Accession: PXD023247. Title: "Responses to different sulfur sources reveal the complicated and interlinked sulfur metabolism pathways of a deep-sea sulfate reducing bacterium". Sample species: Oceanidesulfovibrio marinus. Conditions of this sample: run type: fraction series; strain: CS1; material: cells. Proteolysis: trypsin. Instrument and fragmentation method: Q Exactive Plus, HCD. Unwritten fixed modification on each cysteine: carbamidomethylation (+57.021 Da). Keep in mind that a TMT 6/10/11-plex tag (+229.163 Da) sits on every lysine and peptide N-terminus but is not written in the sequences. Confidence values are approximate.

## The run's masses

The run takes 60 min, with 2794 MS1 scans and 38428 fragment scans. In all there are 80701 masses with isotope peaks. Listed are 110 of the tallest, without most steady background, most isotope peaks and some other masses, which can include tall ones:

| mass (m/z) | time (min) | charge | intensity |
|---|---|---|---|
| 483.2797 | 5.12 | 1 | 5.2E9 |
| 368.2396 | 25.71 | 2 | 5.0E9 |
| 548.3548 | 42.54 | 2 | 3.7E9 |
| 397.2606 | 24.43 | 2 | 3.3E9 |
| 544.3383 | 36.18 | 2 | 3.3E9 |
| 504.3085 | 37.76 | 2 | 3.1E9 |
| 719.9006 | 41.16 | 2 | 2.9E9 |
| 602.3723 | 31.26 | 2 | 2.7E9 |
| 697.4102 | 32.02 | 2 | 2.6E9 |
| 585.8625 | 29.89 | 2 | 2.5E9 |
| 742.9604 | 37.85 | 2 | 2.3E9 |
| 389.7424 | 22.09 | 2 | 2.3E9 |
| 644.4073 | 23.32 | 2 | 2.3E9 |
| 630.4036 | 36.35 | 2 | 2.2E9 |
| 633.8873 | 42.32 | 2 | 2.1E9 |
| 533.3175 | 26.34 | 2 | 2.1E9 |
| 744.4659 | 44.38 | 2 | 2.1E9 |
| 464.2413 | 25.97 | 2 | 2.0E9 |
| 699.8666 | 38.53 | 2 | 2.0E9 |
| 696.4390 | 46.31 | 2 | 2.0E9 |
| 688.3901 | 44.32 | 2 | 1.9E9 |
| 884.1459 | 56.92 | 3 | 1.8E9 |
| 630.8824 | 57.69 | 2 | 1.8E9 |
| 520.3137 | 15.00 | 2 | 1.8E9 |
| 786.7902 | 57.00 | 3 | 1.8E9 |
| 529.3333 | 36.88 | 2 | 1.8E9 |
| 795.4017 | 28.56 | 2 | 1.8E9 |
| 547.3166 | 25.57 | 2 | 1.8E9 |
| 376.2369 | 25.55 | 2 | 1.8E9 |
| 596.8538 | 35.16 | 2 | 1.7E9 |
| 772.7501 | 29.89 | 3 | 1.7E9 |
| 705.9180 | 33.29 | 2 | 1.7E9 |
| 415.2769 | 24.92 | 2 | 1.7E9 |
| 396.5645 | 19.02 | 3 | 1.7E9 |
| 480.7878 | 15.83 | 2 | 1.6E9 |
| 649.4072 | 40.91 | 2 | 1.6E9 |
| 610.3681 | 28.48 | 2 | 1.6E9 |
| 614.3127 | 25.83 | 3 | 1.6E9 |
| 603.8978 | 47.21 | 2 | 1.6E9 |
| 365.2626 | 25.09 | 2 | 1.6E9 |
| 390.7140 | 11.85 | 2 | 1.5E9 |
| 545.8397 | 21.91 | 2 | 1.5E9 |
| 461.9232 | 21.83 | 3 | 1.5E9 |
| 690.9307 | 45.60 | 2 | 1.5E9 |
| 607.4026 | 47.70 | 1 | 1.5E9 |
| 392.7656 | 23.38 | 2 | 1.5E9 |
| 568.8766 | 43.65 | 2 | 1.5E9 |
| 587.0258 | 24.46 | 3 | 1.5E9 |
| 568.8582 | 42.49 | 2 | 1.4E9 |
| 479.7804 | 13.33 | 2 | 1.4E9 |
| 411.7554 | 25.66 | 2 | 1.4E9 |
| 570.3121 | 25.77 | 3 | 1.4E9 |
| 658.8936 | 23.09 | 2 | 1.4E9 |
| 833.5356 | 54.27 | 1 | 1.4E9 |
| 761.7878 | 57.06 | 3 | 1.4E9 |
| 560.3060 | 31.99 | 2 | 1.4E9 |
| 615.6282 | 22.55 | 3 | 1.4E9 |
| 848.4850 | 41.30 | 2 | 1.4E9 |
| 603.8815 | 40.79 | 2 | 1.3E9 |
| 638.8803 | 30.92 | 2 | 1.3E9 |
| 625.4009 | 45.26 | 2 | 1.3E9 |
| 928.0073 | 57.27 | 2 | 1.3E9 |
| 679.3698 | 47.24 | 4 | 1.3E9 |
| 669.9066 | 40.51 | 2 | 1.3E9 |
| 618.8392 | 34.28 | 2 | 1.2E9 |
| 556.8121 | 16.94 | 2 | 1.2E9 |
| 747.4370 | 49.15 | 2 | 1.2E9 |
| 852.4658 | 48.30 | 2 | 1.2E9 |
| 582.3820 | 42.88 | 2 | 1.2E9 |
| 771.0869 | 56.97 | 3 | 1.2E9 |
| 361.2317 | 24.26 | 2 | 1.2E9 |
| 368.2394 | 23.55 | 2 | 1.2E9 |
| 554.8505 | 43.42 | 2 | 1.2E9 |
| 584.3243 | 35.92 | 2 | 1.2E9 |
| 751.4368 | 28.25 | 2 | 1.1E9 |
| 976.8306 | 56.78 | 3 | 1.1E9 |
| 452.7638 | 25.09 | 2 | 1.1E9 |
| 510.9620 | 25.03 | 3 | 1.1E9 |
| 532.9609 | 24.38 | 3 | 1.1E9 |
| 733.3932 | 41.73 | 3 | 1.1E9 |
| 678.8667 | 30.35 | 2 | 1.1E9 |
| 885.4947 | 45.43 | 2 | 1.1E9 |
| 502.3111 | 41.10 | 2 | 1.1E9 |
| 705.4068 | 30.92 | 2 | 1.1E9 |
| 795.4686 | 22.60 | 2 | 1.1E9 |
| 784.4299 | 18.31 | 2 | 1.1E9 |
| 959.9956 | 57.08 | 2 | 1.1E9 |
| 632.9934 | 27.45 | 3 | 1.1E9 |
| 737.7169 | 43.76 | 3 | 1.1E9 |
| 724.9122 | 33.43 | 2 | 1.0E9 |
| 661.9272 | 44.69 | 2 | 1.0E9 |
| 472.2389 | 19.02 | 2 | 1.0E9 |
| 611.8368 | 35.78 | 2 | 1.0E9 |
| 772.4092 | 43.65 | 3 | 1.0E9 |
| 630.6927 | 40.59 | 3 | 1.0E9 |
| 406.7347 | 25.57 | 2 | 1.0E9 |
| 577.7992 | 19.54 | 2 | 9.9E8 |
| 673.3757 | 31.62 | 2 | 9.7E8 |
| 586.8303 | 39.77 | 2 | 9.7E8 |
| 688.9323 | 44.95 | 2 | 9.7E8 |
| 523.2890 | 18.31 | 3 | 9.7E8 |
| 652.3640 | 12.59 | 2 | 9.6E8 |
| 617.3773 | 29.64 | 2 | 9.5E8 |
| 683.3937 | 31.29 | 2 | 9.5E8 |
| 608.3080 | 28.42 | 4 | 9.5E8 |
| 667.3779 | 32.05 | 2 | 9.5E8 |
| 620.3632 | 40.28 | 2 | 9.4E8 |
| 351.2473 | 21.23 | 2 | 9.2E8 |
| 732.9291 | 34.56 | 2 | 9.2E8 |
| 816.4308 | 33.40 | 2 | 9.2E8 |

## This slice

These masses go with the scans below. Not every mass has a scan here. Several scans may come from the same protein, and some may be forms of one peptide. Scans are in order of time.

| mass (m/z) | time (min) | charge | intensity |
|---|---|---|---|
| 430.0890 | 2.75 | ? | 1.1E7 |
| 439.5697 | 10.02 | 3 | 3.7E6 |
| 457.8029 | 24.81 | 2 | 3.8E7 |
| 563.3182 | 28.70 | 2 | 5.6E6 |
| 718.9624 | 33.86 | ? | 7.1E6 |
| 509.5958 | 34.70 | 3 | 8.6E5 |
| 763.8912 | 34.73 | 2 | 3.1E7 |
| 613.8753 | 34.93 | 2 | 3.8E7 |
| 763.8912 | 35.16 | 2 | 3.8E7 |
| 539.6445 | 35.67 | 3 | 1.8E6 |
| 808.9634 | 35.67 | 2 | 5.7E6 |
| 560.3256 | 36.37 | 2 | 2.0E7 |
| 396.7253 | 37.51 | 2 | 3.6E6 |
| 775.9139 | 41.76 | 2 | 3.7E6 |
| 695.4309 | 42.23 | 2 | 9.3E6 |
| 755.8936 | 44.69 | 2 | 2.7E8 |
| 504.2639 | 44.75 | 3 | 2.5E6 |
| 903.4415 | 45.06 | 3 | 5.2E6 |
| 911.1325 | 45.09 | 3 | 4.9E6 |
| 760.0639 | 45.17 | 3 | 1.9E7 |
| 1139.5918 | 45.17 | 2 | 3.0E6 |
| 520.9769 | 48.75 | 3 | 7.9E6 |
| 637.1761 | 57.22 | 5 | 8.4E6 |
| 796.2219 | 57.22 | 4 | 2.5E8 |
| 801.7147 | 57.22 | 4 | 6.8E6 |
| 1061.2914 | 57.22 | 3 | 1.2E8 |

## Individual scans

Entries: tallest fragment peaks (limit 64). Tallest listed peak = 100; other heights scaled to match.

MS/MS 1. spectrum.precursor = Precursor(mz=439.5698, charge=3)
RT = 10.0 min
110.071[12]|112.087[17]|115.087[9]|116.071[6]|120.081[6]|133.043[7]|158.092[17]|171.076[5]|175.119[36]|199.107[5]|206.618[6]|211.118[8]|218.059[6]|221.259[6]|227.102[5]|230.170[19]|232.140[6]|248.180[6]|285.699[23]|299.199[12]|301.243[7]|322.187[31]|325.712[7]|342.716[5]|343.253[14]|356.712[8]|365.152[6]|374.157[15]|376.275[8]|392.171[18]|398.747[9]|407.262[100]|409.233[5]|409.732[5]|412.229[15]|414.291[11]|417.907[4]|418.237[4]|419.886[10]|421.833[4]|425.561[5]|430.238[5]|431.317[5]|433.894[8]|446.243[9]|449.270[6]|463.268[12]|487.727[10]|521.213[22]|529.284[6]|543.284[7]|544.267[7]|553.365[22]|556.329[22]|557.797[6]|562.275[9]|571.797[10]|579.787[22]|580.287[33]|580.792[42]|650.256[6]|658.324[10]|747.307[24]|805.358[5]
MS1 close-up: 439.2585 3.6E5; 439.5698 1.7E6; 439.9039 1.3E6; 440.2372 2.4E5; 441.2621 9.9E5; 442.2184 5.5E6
What it could be: {"IARPEECGR": 0.99}
Source protein: Acylneuraminate cytidylyltransferase family protein (DQK91_10540, A0A6P1ZFX3)
Fragment ions: 112.09 is Imm-R-NH3, 133.04 is Imm-C(cam), 158.09 is y1-NH3, 175.12 is y1, 230.17 is cleaved tag, 232.14 is y2, 285.70 is b3++, 325.71 is b4-NH3++, 343.25 is b1, 365.15 is y6-H2O++, 374.16 is y6++, 392.17 is y3, 398.75 is b5++, 414.29 is b2, 433.89 is precursor-NH3+++, 463.27 is b6++, 487.73 is y8++, 521.21 is y4, 543.28 is b7++, 553.37 is b3-NH3, 571.80 is b8++, 650.26 is y5, 747.31 is y6

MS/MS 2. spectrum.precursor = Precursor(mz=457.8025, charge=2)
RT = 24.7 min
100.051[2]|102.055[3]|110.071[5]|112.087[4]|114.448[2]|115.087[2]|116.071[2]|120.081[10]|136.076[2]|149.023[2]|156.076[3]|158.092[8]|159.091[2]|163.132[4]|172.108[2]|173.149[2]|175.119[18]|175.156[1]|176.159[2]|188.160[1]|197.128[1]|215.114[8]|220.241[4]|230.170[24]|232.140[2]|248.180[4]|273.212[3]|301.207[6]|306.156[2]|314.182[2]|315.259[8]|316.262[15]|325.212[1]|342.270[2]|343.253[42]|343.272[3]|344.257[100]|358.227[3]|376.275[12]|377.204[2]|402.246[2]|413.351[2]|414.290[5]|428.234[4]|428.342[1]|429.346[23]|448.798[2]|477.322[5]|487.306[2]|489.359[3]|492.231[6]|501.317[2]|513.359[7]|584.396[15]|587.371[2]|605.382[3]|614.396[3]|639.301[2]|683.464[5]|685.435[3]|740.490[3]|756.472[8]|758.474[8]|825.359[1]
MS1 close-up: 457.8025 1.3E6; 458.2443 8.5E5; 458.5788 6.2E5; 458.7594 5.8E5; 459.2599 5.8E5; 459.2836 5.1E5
What it could be: {"ALVAVGR": 0.99}
Source protein: NAD(P)/FAD-dependent oxidoreductase (E8L03_06070, A0ABX6NKQ7)
Fragment ions: 112.09 is Imm-R-NH3, 158.09 is y1-NH3, 175.12 is y1, 215.11 is y2-NH3, 230.17 is cleaved tag, 232.14 is y2, 273.21 is a1, 301.21 is b1, 314.18 is y3-NH3, 402.25 is y4, 414.29 is b2, 448.80 is precursor-H2O++, 501.32 is y5, 513.36 is b3, 584.40 is b4, 614.40 is y6, 683.46 is b5, 740.49 is b6

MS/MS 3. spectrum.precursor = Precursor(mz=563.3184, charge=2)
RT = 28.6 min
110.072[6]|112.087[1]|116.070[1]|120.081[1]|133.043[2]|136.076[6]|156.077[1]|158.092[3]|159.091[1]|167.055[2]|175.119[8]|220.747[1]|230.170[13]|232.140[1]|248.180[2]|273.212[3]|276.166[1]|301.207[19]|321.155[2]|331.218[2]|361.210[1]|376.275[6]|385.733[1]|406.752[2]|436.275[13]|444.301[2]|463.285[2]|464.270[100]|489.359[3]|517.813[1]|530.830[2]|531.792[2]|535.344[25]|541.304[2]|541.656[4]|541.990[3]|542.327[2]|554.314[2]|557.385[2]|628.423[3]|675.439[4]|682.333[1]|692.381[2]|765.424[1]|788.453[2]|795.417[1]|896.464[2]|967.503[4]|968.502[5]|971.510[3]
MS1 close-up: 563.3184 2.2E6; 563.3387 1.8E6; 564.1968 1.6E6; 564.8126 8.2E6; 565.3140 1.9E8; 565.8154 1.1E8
What it could be: {"TILACYR": 0.90}
Source protein: General secretion pathway protein GspE (DQK91_14745, A0A6P1ZEG5)
Fragment ions: 112.09 is Imm-R-NH3, 133.04 is Imm-C(cam), 136.08 is Imm-Y, 158.09 is y1-NH3, 175.12 is y1, 230.17 is cleaved tag, 321.16 is y2-NH3, 331.22 is b1, 444.30 is b2, 554.31 is precursor-H2O++, 557.39 is b3, 628.42 is b4, 682.33 is y5, 788.45 is b5, 795.42 is y6

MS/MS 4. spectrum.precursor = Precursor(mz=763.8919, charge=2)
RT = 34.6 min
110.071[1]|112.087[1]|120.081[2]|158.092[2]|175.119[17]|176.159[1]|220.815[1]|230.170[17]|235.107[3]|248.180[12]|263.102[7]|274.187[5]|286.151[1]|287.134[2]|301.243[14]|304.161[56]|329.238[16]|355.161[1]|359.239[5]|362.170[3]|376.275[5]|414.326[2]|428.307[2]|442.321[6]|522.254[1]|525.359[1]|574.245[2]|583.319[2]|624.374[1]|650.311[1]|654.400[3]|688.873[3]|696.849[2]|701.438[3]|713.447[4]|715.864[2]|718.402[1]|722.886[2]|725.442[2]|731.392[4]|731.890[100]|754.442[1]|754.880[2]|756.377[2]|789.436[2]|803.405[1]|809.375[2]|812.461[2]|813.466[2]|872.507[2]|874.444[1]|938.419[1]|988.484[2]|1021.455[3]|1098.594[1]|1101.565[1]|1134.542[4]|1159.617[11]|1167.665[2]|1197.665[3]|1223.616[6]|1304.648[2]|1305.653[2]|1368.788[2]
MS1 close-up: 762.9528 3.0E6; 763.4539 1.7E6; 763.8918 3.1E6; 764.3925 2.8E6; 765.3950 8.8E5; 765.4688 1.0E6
What it could be: {"VLM[+15.9949]EAFTADER": 0.99}
Source protein: Uncharacterized protein (DQK91_07170, A0A6P1ZM83)
Fragment ions: 112.09 is Imm-R-NH3, 120.08 is Imm-F, 158.09 is y1-NH3, 175.12 is y1, 230.17 is cleaved tag, 286.15 is y2-H2O, 287.13 is y2-NH3, 301.24 is a1, 304.16 is y2, 329.24 is b1, 414.33 is a2, 442.32 is b2, 525.36 is b3-CH4SO, 574.25 is y5-NH3, 654.40 is b4-CH4SO, 718.40 is b4, 725.44 is b5-CH4SO, 731.89 is precursor-CH4SO++, 754.88 is precursor-H2O++, 789.44 is b5, 809.38 is y7, 872.51 is b6-CH4SO, 938.42 is y8, 1021.46 is y9-CH4SO, 1134.54 is y10-CH4SO, 1159.62 is b9-CH4SO, 1223.62 is b9

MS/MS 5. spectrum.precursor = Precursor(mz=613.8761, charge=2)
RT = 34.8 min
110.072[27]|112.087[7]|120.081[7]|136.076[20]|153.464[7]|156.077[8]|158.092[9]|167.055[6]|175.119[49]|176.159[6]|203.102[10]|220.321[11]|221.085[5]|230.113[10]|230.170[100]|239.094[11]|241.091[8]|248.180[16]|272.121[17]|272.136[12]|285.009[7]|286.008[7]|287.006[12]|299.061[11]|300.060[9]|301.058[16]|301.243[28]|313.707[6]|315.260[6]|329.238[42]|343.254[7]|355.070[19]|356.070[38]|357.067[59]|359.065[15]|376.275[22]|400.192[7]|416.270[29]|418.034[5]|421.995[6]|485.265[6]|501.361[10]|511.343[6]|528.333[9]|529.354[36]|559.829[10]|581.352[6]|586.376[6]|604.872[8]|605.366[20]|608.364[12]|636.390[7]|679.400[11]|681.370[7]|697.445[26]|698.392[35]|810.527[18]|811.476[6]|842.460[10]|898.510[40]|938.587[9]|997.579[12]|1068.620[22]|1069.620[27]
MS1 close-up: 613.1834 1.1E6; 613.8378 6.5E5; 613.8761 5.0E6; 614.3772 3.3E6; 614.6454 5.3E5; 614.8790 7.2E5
What it could be: {"VSLPALQNR": 0.99}
Source protein: NAD(P)/FAD-dependent oxidoreductase (E8L03_06070, A0ABX6NKQ7)
Fragment ions: 112.09 is Imm-R-NH3, 158.09 is y1-NH3, 175.12 is y1, 230.17 is cleaved tag, 272.14 is y2-NH3, 301.24 is a1, 329.24 is b1, 400.19 is y3-NH3, 416.27 is b2, 501.36 is a3, 511.34 is b3-H2O, 529.35 is b3, 604.87 is precursor-H2O++, 605.37 is precursor-NH3++, 681.37 is y6-NH3, 697.45 is b5, 698.39 is y6, 810.53 is b6, 811.48 is y7, 898.51 is y8, 938.59 is b7

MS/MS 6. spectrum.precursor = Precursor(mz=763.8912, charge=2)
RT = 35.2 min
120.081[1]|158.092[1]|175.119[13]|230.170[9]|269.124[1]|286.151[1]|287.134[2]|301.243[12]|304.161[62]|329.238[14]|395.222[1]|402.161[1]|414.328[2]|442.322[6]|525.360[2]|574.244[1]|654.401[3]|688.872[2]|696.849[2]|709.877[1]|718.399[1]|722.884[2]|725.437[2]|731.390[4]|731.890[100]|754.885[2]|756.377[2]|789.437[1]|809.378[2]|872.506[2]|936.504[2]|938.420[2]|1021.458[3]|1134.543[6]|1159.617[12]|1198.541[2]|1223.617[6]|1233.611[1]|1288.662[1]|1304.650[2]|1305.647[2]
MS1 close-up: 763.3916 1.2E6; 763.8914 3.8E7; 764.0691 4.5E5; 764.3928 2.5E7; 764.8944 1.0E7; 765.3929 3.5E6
Same precursor as scan 4. The peaks in common include that scan's b2, b4, b5, b9, y1, y2, y7 and y8.
What it could be: {"VLM[+15.9949]EAFTADER": 0.99}
Source protein: Uncharacterized protein (DQK91_07170, A0A6P1ZM83)
Fragment ions: 120.08 is Imm-F, 158.09 is y1-NH3, 175.12 is y1, 230.17 is cleaved tag, 286.15 is y2-H2O, 287.13 is y2-NH3, 301.24 is a1, 304.16 is y2, 329.24 is b1, 402.16 is y3-NH3, 414.33 is a2, 442.32 is b2, 525.36 is b3-CH4SO, 574.24 is y5-NH3, 654.40 is b4-CH4SO, 718.40 is b4, 725.44 is b5-CH4SO, 731.89 is precursor-CH4SO++, 754.89 is precursor-H2O++, 789.44 is b5, 809.38 is y7, 872.51 is b6-CH4SO, 936.50 is b6, 938.42 is y8, 1021.46 is y9-CH4SO, 1134.54 is y10-CH4SO, 1159.62 is b9-CH4SO, 1198.54 is y10, 1223.62 is b9, 1288.66 is b10-CH4SO

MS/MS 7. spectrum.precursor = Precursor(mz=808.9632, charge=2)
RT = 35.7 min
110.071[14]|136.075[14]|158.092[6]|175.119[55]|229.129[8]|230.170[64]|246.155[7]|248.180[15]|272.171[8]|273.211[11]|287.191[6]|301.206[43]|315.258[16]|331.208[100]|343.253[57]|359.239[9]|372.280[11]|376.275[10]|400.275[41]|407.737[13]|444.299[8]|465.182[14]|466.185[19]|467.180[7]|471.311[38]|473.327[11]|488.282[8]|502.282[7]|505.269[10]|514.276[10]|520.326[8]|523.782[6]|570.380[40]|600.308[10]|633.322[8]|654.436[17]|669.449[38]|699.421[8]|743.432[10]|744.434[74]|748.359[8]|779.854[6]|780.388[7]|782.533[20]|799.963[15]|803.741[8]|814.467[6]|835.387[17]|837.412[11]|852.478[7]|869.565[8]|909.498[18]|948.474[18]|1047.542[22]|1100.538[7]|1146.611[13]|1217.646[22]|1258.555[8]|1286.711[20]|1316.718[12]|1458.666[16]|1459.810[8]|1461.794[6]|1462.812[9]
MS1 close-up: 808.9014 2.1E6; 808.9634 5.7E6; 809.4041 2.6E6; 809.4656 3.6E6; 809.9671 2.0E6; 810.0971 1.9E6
What it could be: {"AVAVVLSGTGSDGVR": 0.99}
Source protein: protein-glutamate O-methyltransferase (DQK91_06770, A0A6P1ZLQ4)
Fragment ions: 158.09 is y1-NH3, 175.12 is y1, 230.17 is cleaved tag, 273.21 is a1, 301.21 is b1, 331.21 is y3, 372.28 is a2, 400.28 is b2, 471.31 is b3, 570.38 is b4, 669.45 is b5, 748.36 is y8, 782.53 is b6, 835.39 is y9, 869.57 is b7, 948.47 is y10, 1047.54 is y11, 1146.61 is y12, 1217.65 is y13, 1286.71 is b12, 1316.72 is y14
Likely co-fragmented peptide: GSGAMFGYEEIAR/2 at m/z 808.90, with 246.16 is y2, 359.24 is y3, 488.28 is y4, 502.28 is b4, 633.32 is b5, 780.39 is b6, 837.41 is b7, 1258.56 is b10

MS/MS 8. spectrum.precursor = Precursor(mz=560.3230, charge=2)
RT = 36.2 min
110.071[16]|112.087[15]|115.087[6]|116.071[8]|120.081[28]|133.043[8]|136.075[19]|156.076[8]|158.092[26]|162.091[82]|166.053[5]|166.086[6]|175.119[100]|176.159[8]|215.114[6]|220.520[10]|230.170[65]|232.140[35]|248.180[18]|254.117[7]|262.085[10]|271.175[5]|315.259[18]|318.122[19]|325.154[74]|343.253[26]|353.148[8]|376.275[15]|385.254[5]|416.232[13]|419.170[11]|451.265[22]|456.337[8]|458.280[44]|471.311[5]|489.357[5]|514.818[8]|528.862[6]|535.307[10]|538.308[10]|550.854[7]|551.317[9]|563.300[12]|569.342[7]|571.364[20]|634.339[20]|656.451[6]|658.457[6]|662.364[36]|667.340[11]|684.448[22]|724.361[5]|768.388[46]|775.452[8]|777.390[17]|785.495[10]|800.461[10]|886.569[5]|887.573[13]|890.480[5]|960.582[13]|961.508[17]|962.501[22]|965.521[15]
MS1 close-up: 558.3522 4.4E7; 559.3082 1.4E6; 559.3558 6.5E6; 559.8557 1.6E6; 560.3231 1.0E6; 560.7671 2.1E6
What it could be: {"IDLITCR": 0.99}
Source protein: protein-glutamate O-methyltransferase (DQK91_06770, A0A6P1ZLQ4)
Fragment ions: 112.09 is Imm-R-NH3, 133.04 is Imm-C(cam), 158.09 is y1-NH3, 175.12 is y1, 230.17 is cleaved tag, 315.26 is a1, 318.12 is y2-NH3, 343.25 is b1, 419.17 is y3-NH3, 458.28 is b2, 551.32 is precursor-H2O++, 571.36 is b3, 656.45 is a4, 662.36 is y5, 684.45 is b4, 777.39 is y6, 785.50 is b5

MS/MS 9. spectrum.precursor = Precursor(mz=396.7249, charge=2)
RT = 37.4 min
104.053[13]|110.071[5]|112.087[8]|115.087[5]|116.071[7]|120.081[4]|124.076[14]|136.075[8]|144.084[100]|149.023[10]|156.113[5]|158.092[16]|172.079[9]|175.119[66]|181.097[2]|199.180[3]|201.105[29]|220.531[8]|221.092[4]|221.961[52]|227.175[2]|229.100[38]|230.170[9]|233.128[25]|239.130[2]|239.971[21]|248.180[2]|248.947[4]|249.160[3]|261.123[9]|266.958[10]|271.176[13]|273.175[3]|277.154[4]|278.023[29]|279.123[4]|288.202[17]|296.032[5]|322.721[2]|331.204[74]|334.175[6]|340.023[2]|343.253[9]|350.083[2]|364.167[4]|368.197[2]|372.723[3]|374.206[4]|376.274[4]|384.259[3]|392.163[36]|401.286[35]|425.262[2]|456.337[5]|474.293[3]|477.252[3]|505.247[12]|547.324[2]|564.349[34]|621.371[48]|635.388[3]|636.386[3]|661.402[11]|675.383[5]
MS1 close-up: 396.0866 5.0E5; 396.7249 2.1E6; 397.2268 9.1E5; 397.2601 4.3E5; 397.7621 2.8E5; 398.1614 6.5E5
What it could be: unassigned

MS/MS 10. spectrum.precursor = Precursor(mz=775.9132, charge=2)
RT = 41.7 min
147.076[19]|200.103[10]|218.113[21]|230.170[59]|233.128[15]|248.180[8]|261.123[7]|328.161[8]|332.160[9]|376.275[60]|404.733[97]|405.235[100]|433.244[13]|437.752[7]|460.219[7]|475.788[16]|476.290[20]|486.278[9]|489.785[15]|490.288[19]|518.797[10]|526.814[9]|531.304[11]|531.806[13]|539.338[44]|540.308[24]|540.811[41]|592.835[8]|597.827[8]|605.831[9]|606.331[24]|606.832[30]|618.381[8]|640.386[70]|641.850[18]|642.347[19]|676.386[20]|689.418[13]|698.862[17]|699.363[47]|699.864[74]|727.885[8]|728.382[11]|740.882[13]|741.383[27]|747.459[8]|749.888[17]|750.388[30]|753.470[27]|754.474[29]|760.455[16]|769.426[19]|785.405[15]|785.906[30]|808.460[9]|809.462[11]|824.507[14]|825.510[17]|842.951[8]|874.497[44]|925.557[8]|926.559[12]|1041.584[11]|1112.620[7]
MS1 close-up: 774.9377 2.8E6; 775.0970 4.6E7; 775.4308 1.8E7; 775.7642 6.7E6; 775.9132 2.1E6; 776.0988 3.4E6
What it could be: {"FQLAANPYAQAQ": 0.85}
Source protein: NAD(P)/FAD-dependent oxidoreductase (E8L03_06070, A0ABX6NKQ7)
Fragment ions: 147.08 is y1, 200.10 is y2-H2O, 218.11 is y2, 230.17 is cleaved tag, 328.16 is y3-H2O, 618.38 is b3, 689.42 is b4, 760.46 is b5, 874.50 is b6

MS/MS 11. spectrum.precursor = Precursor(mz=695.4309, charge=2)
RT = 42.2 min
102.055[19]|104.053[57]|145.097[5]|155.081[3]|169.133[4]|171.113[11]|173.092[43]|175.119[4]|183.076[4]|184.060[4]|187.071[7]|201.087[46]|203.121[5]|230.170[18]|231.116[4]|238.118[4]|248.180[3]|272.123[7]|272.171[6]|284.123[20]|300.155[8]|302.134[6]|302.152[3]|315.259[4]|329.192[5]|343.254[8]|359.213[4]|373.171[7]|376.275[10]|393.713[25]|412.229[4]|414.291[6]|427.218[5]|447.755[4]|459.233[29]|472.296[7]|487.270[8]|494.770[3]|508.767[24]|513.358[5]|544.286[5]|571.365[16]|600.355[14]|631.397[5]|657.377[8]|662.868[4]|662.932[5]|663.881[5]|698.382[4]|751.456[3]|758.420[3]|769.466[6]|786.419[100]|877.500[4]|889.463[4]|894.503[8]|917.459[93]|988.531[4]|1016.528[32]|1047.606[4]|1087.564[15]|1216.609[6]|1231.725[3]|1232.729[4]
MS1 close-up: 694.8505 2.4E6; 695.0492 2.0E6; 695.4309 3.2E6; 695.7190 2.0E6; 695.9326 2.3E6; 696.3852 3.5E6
What it could be: {"LAVMQIEK": 0.90}
Source protein: protein-glutamate O-methyltransferase (DQK91_06770, A0A6P1ZLQ4)
Fragment ions: 102.06 is Imm-E, 104.05 is Imm-M, 230.17 is cleaved tag, 315.26 is a1, 343.25 is b1, 376.28 is y1, 414.29 is b2, 513.36 is b3, 877.50 is y5, 1047.61 is y7

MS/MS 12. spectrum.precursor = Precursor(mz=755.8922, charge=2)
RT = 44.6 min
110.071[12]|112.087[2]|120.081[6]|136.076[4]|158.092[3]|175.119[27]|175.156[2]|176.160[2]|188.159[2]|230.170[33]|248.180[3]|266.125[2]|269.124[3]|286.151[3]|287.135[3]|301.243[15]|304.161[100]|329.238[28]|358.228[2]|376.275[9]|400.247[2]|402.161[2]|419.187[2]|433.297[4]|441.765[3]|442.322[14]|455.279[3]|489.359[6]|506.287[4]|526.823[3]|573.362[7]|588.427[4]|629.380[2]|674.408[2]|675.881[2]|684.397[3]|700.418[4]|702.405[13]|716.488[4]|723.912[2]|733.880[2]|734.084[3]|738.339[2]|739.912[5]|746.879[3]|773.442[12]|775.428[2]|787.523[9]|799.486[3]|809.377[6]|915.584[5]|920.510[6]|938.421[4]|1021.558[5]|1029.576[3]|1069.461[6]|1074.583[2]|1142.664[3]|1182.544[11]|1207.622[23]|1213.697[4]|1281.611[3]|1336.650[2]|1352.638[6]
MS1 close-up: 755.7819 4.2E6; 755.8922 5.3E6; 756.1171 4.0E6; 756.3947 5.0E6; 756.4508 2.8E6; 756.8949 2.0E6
Against scan 6, the neutral mass is about 16.00 Da lighter. The peaks in common include scan 6's b1, b2, y1, y2, y7 and y8. Moved by the same mass: that scan's b4 to 702.41, b5 to 773.44, b6 to 920.51, b9 to 1207.62, y10 to 1182.54.
What it could be: {"VLMEAFTADER": 0.99}
Source protein: Uncharacterized protein (DQK91_07170, A0A6P1ZM83)
Fragment ions: 112.09 is Imm-R-NH3, 120.08 is Imm-F, 158.09 is y1-NH3, 175.12 is y1, 230.17 is cleaved tag, 286.15 is y2-H2O, 287.14 is y2-NH3, 301.24 is a1, 304.16 is y2, 329.24 is b1, 402.16 is y3-NH3, 419.19 is y3, 442.32 is b2, 573.36 is b3, 674.41 is a4, 684.40 is b4-H2O, 702.41 is b4, 738.34 is y6, 746.88 is precursor-H2O++, 773.44 is b5, 809.38 is y7, 920.51 is b6, 938.42 is y8, 1021.56 is b7, 1069.46 is y9, 1074.58 is b8-H2O, 1182.54 is y10, 1207.62 is b9
Likely co-fragmented peptide: QSALAVTELAHQAQVLK/3 at m/z 755.78, with 376.28 is y1, 489.36 is y2, 588.43 is y3, 629.38 is b4, 700.42 is b5, 716.49 is y4, 787.52 is y5, 799.49 is b6, 915.58 is y6, 1029.58 is b8, 1142.66 is b9, 1213.70 is b10

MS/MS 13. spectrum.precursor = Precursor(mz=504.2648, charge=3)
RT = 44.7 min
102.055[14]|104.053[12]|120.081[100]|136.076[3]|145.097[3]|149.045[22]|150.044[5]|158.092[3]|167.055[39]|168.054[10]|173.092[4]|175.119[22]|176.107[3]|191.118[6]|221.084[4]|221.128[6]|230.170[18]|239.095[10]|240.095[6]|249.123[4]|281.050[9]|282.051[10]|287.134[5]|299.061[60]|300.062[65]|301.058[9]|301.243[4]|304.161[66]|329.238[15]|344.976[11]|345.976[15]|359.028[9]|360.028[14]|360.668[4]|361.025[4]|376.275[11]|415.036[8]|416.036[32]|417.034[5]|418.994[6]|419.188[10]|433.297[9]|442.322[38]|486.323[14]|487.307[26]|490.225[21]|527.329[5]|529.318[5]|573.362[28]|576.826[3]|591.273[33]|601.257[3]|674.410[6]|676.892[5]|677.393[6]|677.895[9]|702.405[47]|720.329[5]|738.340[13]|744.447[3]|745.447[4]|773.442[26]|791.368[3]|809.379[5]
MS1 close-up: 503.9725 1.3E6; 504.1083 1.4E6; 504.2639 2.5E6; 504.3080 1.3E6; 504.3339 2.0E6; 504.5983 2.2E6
Same neutral mass as scan 12, at another charge and at about the same time. The peaks in common include scan 12's b3, b4, b5, y1, y2, y3, y6 and y7.
What it could be: {"VLMEAFTADER": 0.99}
Source protein: Uncharacterized protein (DQK91_07170, A0A6P1ZM83)
Fragment ions: 102.06 is Imm-E, 104.05 is Imm-M, 120.08 is Imm-F, 145.10 is int TA-CO, 158.09 is y1-NH3, 173.09 is int TA, 175.12 is y1, 221.13 is int FT-CO, 230.17 is cleaved tag, 249.12 is int FT, 287.13 is y2-NH3, 301.24 is a1, 304.16 is y2, 329.24 is b1, 360.67 is y6-H2O++, 419.19 is y3, 442.32 is b2, 490.23 is y4, 573.36 is b3, 591.27 is y5, 674.41 is a4, 702.41 is b4, 720.33 is y6-H2O, 738.34 is y6, 745.45 is a5, 773.44 is b5, 791.37 is y7-H2O, 809.38 is y7

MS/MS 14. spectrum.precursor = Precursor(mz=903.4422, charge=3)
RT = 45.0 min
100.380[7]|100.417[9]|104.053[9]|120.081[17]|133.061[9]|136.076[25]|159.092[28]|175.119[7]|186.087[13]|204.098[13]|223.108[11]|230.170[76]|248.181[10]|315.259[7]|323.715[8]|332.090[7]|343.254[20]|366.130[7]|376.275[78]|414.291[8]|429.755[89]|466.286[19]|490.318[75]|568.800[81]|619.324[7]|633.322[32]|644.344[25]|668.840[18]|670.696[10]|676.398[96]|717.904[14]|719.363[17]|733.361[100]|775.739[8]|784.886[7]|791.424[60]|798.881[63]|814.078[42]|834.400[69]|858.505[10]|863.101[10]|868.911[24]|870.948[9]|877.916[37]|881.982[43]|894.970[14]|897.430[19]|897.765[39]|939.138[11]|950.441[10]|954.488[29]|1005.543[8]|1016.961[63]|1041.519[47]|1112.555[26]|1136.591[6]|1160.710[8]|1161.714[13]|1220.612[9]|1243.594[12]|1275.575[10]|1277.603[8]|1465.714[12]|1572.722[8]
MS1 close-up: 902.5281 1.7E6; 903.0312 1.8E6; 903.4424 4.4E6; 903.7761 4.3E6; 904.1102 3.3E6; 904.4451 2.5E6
What it could be: {"LFRPDYDEAEMASYDWNK": 0.99}
Source protein: Uncharacterized protein (DQK91_07170, A0A6P1ZM83)
Fragment ions: 104.05 is Imm-M, 120.08 is Imm-F, 136.08 is Imm-Y, 159.09 is Imm-W, 230.17 is cleaved tag, 315.26 is a1, 323.72 is b3++, 343.25 is b1, 366.13 is int SYD, 376.28 is y1, 429.76 is b5++, 490.32 is b2, 568.80 is b7++, 633.32 is b8++, 668.84 is b9++, 676.40 is y3, 733.36 is b10++, 791.42 is y4, 798.88 is b11++, 834.40 is b12++, 858.51 is b5, 868.91 is b13-H2O++, 877.92 is b13++, 897.43 is precursor-H2O+++, 897.77 is precursor-NH3+++, 950.44 is b14-H2O++, 954.49 is y5, 1016.96 is b15++, 1041.52 is y6, 1112.56 is y7, 1136.59 is b7, 1243.59 is y8, 1465.71 is b10, 1572.72 is y11

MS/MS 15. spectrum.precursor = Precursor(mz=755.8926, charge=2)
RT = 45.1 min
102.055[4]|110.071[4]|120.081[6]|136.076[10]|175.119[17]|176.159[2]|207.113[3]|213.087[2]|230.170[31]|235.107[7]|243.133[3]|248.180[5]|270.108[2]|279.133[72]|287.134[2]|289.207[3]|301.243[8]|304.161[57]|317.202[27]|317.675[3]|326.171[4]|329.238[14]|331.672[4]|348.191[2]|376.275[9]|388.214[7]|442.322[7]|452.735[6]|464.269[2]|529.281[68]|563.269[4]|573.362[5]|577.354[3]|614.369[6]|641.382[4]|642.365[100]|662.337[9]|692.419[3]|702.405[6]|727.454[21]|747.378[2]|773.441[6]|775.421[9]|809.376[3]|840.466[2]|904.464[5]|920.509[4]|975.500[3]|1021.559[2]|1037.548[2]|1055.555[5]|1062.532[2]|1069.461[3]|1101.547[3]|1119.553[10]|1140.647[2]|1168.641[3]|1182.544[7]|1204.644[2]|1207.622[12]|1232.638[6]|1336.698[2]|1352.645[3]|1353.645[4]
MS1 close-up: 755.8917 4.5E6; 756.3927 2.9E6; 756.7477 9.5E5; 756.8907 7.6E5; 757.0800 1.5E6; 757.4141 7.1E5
Same precursor as scan 12. Recurring here: scan 12's b6, b7, b9, y1, y2, y7, y9 and y10.
What it could be: {"VLMEAFTADER": 0.99}
Source protein: Uncharacterized protein (DQK91_07170, A0A6P1ZM83)
Fragment ions: 102.06 is Imm-E, 120.08 is Imm-F, 175.12 is y1, 230.17 is cleaved tag, 287.13 is y2-NH3, 301.24 is a1, 304.16 is y2, 329.24 is b1, 442.32 is b2, 573.36 is b3, 702.41 is b4, 747.38 is precursor-NH3++, 773.44 is b5, 809.38 is y7, 920.51 is b6, 1021.56 is b7, 1069.46 is y9, 1182.54 is y10, 1207.62 is b9

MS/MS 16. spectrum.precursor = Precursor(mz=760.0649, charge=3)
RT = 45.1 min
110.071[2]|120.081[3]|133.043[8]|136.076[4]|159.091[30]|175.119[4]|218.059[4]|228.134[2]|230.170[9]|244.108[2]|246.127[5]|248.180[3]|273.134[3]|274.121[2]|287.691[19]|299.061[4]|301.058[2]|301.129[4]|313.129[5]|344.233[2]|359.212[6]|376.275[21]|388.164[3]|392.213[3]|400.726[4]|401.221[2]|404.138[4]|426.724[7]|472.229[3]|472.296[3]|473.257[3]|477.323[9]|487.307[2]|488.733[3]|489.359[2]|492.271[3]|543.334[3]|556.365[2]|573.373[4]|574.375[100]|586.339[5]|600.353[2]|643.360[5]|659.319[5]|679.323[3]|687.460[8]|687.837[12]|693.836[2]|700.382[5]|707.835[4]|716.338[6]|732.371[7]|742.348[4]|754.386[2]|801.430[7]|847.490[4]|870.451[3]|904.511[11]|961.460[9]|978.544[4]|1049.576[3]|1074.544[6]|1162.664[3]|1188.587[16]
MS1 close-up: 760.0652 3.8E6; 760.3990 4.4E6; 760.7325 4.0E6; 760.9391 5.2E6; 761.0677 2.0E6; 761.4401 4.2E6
What it could be: {"ENLGGTCLNWGCIPTK": 0.99}
Source protein: NAD(P)/FAD-dependent oxidoreductase (E8L03_06070, A0ABX6NKQ7)
Fragment ions: 133.04 is Imm-C(cam), 159.09 is Imm-W, 218.06 is int GC, 228.13 is int NL, 230.17 is cleaved tag, 244.11 is int WG, 246.13 is int CL-CO, 273.13 is int NW-CO, 274.12 is int CL, 287.69 is y3++, 301.13 is int NW, 344.23 is y4++, 359.21 is b1, 376.28 is y1, 388.16 is int CLN, 404.14 is int WGC, 473.26 is b2, 477.32 is y2, 556.37 is y3-H2O, 574.38 is y3, 586.34 is b3, 643.36 is b4, 687.46 is y4, 700.38 is b5, 754.39 is precursor-NH3+++, 801.43 is b6, 847.49 is y5, 904.51 is y6, 961.46 is b7, 1074.54 is b8, 1188.59 is b9
Likely co-fragmented peptide: EIAGPPLYLYR/2 at m/z 760.94, with 175.12 is y1, 472.30 is b2, 543.33 is b3, 600.35 is b4, 978.54 is y8, 1049.58 is y9, 1162.66 is y10

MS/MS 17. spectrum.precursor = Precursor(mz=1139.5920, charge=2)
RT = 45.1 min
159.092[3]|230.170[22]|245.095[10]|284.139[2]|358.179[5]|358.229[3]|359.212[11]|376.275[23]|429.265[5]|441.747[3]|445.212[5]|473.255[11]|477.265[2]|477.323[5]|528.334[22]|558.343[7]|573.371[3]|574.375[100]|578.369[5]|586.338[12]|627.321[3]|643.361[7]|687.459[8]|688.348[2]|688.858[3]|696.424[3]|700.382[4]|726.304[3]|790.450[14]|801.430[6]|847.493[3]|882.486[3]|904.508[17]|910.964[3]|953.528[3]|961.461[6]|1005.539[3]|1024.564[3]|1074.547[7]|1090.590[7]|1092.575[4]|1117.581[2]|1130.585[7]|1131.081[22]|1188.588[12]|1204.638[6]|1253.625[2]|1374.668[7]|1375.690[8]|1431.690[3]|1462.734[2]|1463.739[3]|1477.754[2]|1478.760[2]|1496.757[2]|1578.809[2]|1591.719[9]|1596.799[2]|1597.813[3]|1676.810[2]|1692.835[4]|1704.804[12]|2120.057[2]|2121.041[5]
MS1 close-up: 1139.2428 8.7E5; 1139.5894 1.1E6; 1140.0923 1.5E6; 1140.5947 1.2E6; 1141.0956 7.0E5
The same neutral mass as scan 16, at another charge and at about the same time. Shared peaks include scan 16's b8, b9, y1, y2, y3, y4, y5 and y6.
What it could be: {"ENLGGTCLNWGCIPTK": 0.99}
Source protein: NAD(P)/FAD-dependent oxidoreductase (E8L03_06070, A0ABX6NKQ7)
Fragment ions: 159.09 is Imm-W, 230.17 is cleaved tag, 359.21 is b1, 376.28 is y1, 473.26 is b2, 477.32 is y2, 558.34 is a3, 574.38 is y3, 586.34 is b3, 643.36 is b4, 687.46 is y4, 700.38 is b5, 801.43 is b6, 847.49 is y5, 904.51 is y6, 961.46 is b7, 1074.55 is b8, 1090.59 is y7, 1130.59 is precursor-H2O++, 1131.08 is precursor-NH3++, 1188.59 is b9, 1204.64 is y8, 1374.67 is b10, 1431.69 is b11, 1477.75 is y10, 1478.76 is y10 isotope, 1578.81 is y11, 1591.72 is b12, 1676.81 is a13, 1692.84 is y13, 1704.80 is b13

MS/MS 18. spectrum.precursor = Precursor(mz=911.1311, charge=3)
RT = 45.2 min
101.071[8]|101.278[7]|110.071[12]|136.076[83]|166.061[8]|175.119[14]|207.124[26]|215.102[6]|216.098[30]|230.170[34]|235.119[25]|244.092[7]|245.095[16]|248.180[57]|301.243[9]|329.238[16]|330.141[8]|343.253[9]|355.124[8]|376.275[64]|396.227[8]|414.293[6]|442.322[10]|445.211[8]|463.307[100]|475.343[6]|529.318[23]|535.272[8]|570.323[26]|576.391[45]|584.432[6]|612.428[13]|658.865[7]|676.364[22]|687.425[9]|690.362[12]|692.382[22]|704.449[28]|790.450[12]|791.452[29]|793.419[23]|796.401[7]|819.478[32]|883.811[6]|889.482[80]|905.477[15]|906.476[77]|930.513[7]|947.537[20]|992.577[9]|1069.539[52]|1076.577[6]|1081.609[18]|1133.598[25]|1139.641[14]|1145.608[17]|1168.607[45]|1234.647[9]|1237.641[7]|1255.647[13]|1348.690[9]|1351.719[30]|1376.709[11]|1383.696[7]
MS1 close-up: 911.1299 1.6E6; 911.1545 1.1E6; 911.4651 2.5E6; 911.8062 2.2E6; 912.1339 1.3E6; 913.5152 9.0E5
What it could be: {"LADYVDYVSQNTGEQDQLSK": 0.99}
Source protein: protein-glutamate O-methyltransferase (DQK91_06770, A0A6P1ZLQ4)
Fragment ions: 101.07 is Imm-Q, 136.08 is Imm-Y, 215.10 is int VD, 216.10 is int SQ, 230.17 is cleaved tag, 244.09 is int QD, 330.14 is int SQN, 343.25 is b1, 376.28 is y1, 414.29 is b2, 463.31 is y2, 529.32 is b3, 576.39 is y3, 687.43 is y4-NH3, 692.38 is b4, 704.45 is y4, 791.45 is b5, 819.48 is y5, 906.48 is b6, 930.51 is y6-NH3, 947.54 is y6, 1069.54 is b7, 1076.58 is y7, 1133.60 is y8, 1168.61 is b8, 1234.65 is y9, 1255.65 is b9, 1348.69 is y10, 1383.70 is b10

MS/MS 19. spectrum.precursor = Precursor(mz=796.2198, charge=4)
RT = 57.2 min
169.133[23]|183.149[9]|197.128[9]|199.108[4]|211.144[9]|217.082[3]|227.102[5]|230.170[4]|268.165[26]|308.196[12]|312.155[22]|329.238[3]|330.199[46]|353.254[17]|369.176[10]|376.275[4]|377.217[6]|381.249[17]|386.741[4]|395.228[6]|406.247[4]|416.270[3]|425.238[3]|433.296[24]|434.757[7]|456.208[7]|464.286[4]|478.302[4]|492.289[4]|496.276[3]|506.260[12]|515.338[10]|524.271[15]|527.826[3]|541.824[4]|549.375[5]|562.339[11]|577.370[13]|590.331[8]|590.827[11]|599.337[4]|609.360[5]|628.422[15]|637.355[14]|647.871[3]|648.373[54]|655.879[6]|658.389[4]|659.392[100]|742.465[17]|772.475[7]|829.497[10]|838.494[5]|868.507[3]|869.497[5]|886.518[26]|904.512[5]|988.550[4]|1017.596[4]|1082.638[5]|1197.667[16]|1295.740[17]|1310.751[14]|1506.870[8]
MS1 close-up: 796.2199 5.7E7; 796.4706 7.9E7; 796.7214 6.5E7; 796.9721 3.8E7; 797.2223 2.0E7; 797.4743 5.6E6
What it could be: {"VSVLNSGPVDLPVPLGLPPLSELPEGK": 0.99}
Source protein: Uncharacterized protein (DQK91_07170, A0A6P1ZM83)
Fragment ions: 169.13 is int PV-CO, 183.15 is int LP-CO, 197.13 is int PV, 199.11 is int PE-CO, 211.14 is int LP, 217.08 is int SE, 227.10 is int PE, 230.17 is cleaved tag, 268.17 is int PLG, 308.20 is int LPP, 312.16 is int PVD, 329.24 is b1, 330.20 is y4++, 369.18 is int GPVD, 376.28 is y1, 381.25 is int PLGL, 386.74 is y5++, 395.23 is int PPLS, 416.27 is b2, 425.24 is int PVDL, 433.30 is y2, 464.29 is int PVPLG, 478.30 is int PLGLP, 515.34 is b3, 524.27 is int PPLSE, 562.34 is y3, 577.37 is int PVPLGL, 628.42 is b4, 637.36 is int PPLSEL, 648.37 is y10++, 659.39 is y4, 742.47 is b5, 772.48 is y5, 829.50 is b6, 838.49 is y14++, 868.51 is b7-H2O, 869.50 is b7-NH3, 886.52 is b7, 988.55 is y7, 1082.64 is b9, 1197.67 is b10, 1295.74 is y10, 1310.75 is b11, 1506.87 is b13

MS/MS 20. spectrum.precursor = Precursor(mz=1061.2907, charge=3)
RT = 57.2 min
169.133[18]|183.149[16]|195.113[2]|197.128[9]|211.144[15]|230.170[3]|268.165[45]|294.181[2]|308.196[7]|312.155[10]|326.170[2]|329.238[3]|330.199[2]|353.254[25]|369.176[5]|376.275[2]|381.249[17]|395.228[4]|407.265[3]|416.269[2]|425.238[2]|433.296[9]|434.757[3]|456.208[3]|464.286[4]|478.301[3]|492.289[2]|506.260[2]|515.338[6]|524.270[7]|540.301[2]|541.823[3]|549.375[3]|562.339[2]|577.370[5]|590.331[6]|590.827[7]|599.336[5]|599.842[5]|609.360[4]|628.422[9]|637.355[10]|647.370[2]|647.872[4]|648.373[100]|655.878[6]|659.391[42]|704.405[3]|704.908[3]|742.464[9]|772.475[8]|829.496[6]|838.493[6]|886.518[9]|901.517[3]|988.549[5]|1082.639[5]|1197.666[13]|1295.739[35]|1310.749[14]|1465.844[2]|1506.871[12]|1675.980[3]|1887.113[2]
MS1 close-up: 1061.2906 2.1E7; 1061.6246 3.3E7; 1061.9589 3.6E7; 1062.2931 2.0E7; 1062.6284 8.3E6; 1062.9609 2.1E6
Same neutral mass as scan 19, at another charge and at about the same time. Shared peaks include that scan's y3, y4, y4++, y5, y7, y10, y10++ and y14++.
What it could be: {"VSVLNSGPVDLPVPLGLPPLSELPEGK": 0.99}
Source protein: Uncharacterized protein (DQK91_07170, A0A6P1ZM83)
Fragment ions: 169.13 is int PV-CO, 183.15 is int LP-CO, 195.11 is int PP, 197.13 is int PV, 211.14 is int LP, 230.17 is cleaved tag, 268.17 is int PLG, 294.18 is int PVP, 308.20 is int LPP, 312.16 is int PVD, 326.17 is int DLP, 329.24 is b1, 330.20 is y4++, 369.18 is int GPVD, 376.28 is y1, 381.25 is int PLGL, 395.23 is int PPLS, 407.27 is int LPVP, 416.27 is b2, 425.24 is int PVDL, 433.30 is y2, 464.29 is int PVPLG, 478.30 is int PLGLP, 515.34 is b3, 524.27 is int PPLSE, 540.30 is int PLSEL, 562.34 is y3, 577.37 is int PVPLGL, 599.84 is y9++, 628.42 is b4, 637.36 is int PPLSEL, 648.37 is y10++, 659.39 is y4, 704.91 is y11++, 742.46 is b5, 772.48 is y5, 829.50 is b6, 838.49 is y14++, 886.52 is b7, 901.52 is y6, 988.55 is y7, 1082.64 is b9, 1197.67 is b10, 1295.74 is y10, 1310.75 is b11, 1465.84 is y12, 1506.87 is b13, 1675.98 is y14, 1887.11 is b17

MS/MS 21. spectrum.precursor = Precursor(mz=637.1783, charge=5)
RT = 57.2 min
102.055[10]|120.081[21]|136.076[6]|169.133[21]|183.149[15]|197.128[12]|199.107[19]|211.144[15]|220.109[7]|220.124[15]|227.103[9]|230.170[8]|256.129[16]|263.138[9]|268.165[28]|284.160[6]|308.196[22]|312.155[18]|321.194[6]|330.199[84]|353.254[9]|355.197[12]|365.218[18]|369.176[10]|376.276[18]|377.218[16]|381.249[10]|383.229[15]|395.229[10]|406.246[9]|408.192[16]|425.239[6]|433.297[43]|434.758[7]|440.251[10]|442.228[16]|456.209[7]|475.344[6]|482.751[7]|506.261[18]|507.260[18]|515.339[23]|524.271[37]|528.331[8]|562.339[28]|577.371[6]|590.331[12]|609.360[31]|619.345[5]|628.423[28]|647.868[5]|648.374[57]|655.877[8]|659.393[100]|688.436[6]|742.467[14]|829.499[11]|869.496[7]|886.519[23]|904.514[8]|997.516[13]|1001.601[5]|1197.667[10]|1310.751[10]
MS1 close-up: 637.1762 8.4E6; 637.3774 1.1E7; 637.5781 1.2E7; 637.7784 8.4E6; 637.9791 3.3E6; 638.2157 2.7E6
Same neutral mass as scan 20, at another charge and at about the same time. Recurring here: that scan's b10, b11, y1, y2, y3, y4, y4++ and y10++.
What it could be: {"VSVLNSGPVDLPVPLGLPPLSELPEGK": 0.90}
Source protein: Uncharacterized protein (DQK91_07170, A0A6P1ZM83)
Fragment ions: 102.06 is Imm-E, 169.13 is int PV-CO, 183.15 is int LP-CO, 197.13 is int PV, 199.11 is int PE-CO, 211.14 is int LP, 227.10 is int PE, 230.17 is cleaved tag, 268.17 is int PLG, 308.20 is int LPP, 312.16 is int PVD, 321.19 is y4-H2O++, 330.20 is y4++, 365.22 is int GLPP, 369.18 is int GPVD, 376.28 is y1, 381.25 is int PLGL, 395.23 is int PPLS, 425.24 is int PVDL, 433.30 is y2, 515.34 is b3, 524.27 is int PPLSE, 562.34 is y3, 577.37 is int PVPLGL, 628.42 is b4, 648.37 is y10++, 659.39 is y4, 742.47 is b5, 829.50 is b6, 869.50 is b7-NH3, 886.52 is b7, 1197.67 is b10, 1310.75 is b11

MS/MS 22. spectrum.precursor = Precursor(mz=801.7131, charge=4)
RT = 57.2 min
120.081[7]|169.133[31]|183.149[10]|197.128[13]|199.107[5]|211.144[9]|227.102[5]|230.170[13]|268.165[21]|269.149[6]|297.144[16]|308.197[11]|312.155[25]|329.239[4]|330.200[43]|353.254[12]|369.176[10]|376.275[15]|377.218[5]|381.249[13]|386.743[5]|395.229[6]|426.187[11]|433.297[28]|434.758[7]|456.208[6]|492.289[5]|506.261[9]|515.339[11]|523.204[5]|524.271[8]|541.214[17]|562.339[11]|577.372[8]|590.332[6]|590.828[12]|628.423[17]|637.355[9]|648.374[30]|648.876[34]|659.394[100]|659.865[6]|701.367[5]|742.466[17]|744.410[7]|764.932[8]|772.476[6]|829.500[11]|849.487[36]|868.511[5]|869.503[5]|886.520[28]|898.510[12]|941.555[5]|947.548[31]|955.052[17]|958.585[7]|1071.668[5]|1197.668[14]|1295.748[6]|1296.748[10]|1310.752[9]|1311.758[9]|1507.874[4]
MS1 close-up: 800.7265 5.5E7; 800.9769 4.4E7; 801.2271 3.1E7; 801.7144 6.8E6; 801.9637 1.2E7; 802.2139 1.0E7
What it could be: unknown

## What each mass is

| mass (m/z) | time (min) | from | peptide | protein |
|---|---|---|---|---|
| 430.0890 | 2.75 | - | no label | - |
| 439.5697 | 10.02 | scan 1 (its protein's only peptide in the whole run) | IARPEECGR | Acylneuraminate cytidylyltransferase family protein (A0A6P1ZFX3) (rests on one peptide) |
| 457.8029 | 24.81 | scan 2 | ALVAVGR | NAD(P)/FAD-dependent oxidoreductase (A0ABX6NKQ7) |
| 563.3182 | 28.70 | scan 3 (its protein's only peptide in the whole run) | TILACYR | General secretion pathway protein GspE (A0A6P1ZEG5) (rests on one peptide) |
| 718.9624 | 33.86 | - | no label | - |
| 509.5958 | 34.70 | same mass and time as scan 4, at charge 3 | VLM[+15.9949]EAFTADER | Uncharacterized protein (A0A6P1ZM83) |
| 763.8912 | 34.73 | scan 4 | VLM[+15.9949]EAFTADER | Uncharacterized protein (A0A6P1ZM83) |
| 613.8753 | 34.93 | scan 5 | VSLPALQNR | NAD(P)/FAD-dependent oxidoreductase (A0ABX6NKQ7) |
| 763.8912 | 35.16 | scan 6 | VLM[+15.9949]EAFTADER | Uncharacterized protein (A0A6P1ZM83) |
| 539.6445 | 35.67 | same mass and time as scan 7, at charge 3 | AVAVVLSGTGSDGVR | protein-glutamate O-methyltransferase (A0A6P1ZLQ4) |
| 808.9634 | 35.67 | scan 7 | AVAVVLSGTGSDGVR | protein-glutamate O-methyltransferase (A0A6P1ZLQ4) |
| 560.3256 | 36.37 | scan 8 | IDLITCR | protein-glutamate O-methyltransferase (A0A6P1ZLQ4) |
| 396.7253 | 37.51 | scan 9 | no label | - |
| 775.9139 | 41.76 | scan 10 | FQLAANPYAQAQ | NAD(P)/FAD-dependent oxidoreductase (A0ABX6NKQ7) |
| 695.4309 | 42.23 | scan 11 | LAVMQIEK | protein-glutamate O-methyltransferase (A0A6P1ZLQ4) |
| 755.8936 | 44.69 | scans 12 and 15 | VLMEAFTADER | Uncharacterized protein (A0A6P1ZM83) |
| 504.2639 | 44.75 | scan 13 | VLMEAFTADER | Uncharacterized protein (A0A6P1ZM83) |
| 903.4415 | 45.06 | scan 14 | LFRPDYDEAEMASYDWNK | Uncharacterized protein (A0A6P1ZM83) |
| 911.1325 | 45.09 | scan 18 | LADYVDYVSQNTGEQDQLSK | protein-glutamate O-methyltransferase (A0A6P1ZLQ4) |
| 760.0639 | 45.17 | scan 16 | ENLGGTCLNWGCIPTK | NAD(P)/FAD-dependent oxidoreductase (A0ABX6NKQ7) |
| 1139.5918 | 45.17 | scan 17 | ENLGGTCLNWGCIPTK | NAD(P)/FAD-dependent oxidoreductase (A0ABX6NKQ7) |
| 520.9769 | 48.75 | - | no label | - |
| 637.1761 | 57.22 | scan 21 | VSVLNSGPVDLPVPLGLPPLSELPEGK | Uncharacterized protein (A0A6P1ZM83) |
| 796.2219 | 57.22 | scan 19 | VSVLNSGPVDLPVPLGLPPLSELPEGK | Uncharacterized protein (A0A6P1ZM83) |
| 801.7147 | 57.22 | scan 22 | no label | - |
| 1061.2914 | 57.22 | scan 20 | VSVLNSGPVDLPVPLGLPPLSELPEGK | Uncharacterized protein (A0A6P1ZM83) |

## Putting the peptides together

- Scans 2, 5, 10, 16 and 17: 4 peptides of NAD(P)/FAD-dependent oxidoreductase (E8L03_06070, A0ABX6NKQ7). These scans cover residues 34-49, 79-87, 263-269 and 375-386 of its 458 residues.
- Scans 4, 6, 12, 13, 14, 15, 19, 20 and 21: 3 peptides of Uncharacterized protein (DQK91_07170, A0A6P1ZM83). These scans cover residues 37-54, 74-84 and 99-125 of its 162 residues.
- Scans 7, 8, 11 and 18: 4 peptides of protein-glutamate O-methyltransferase (DQK91_06770, A0A6P1ZLQ4). These scans cover residues 163-177, 282-309 and 449-455 of its 1257 residues.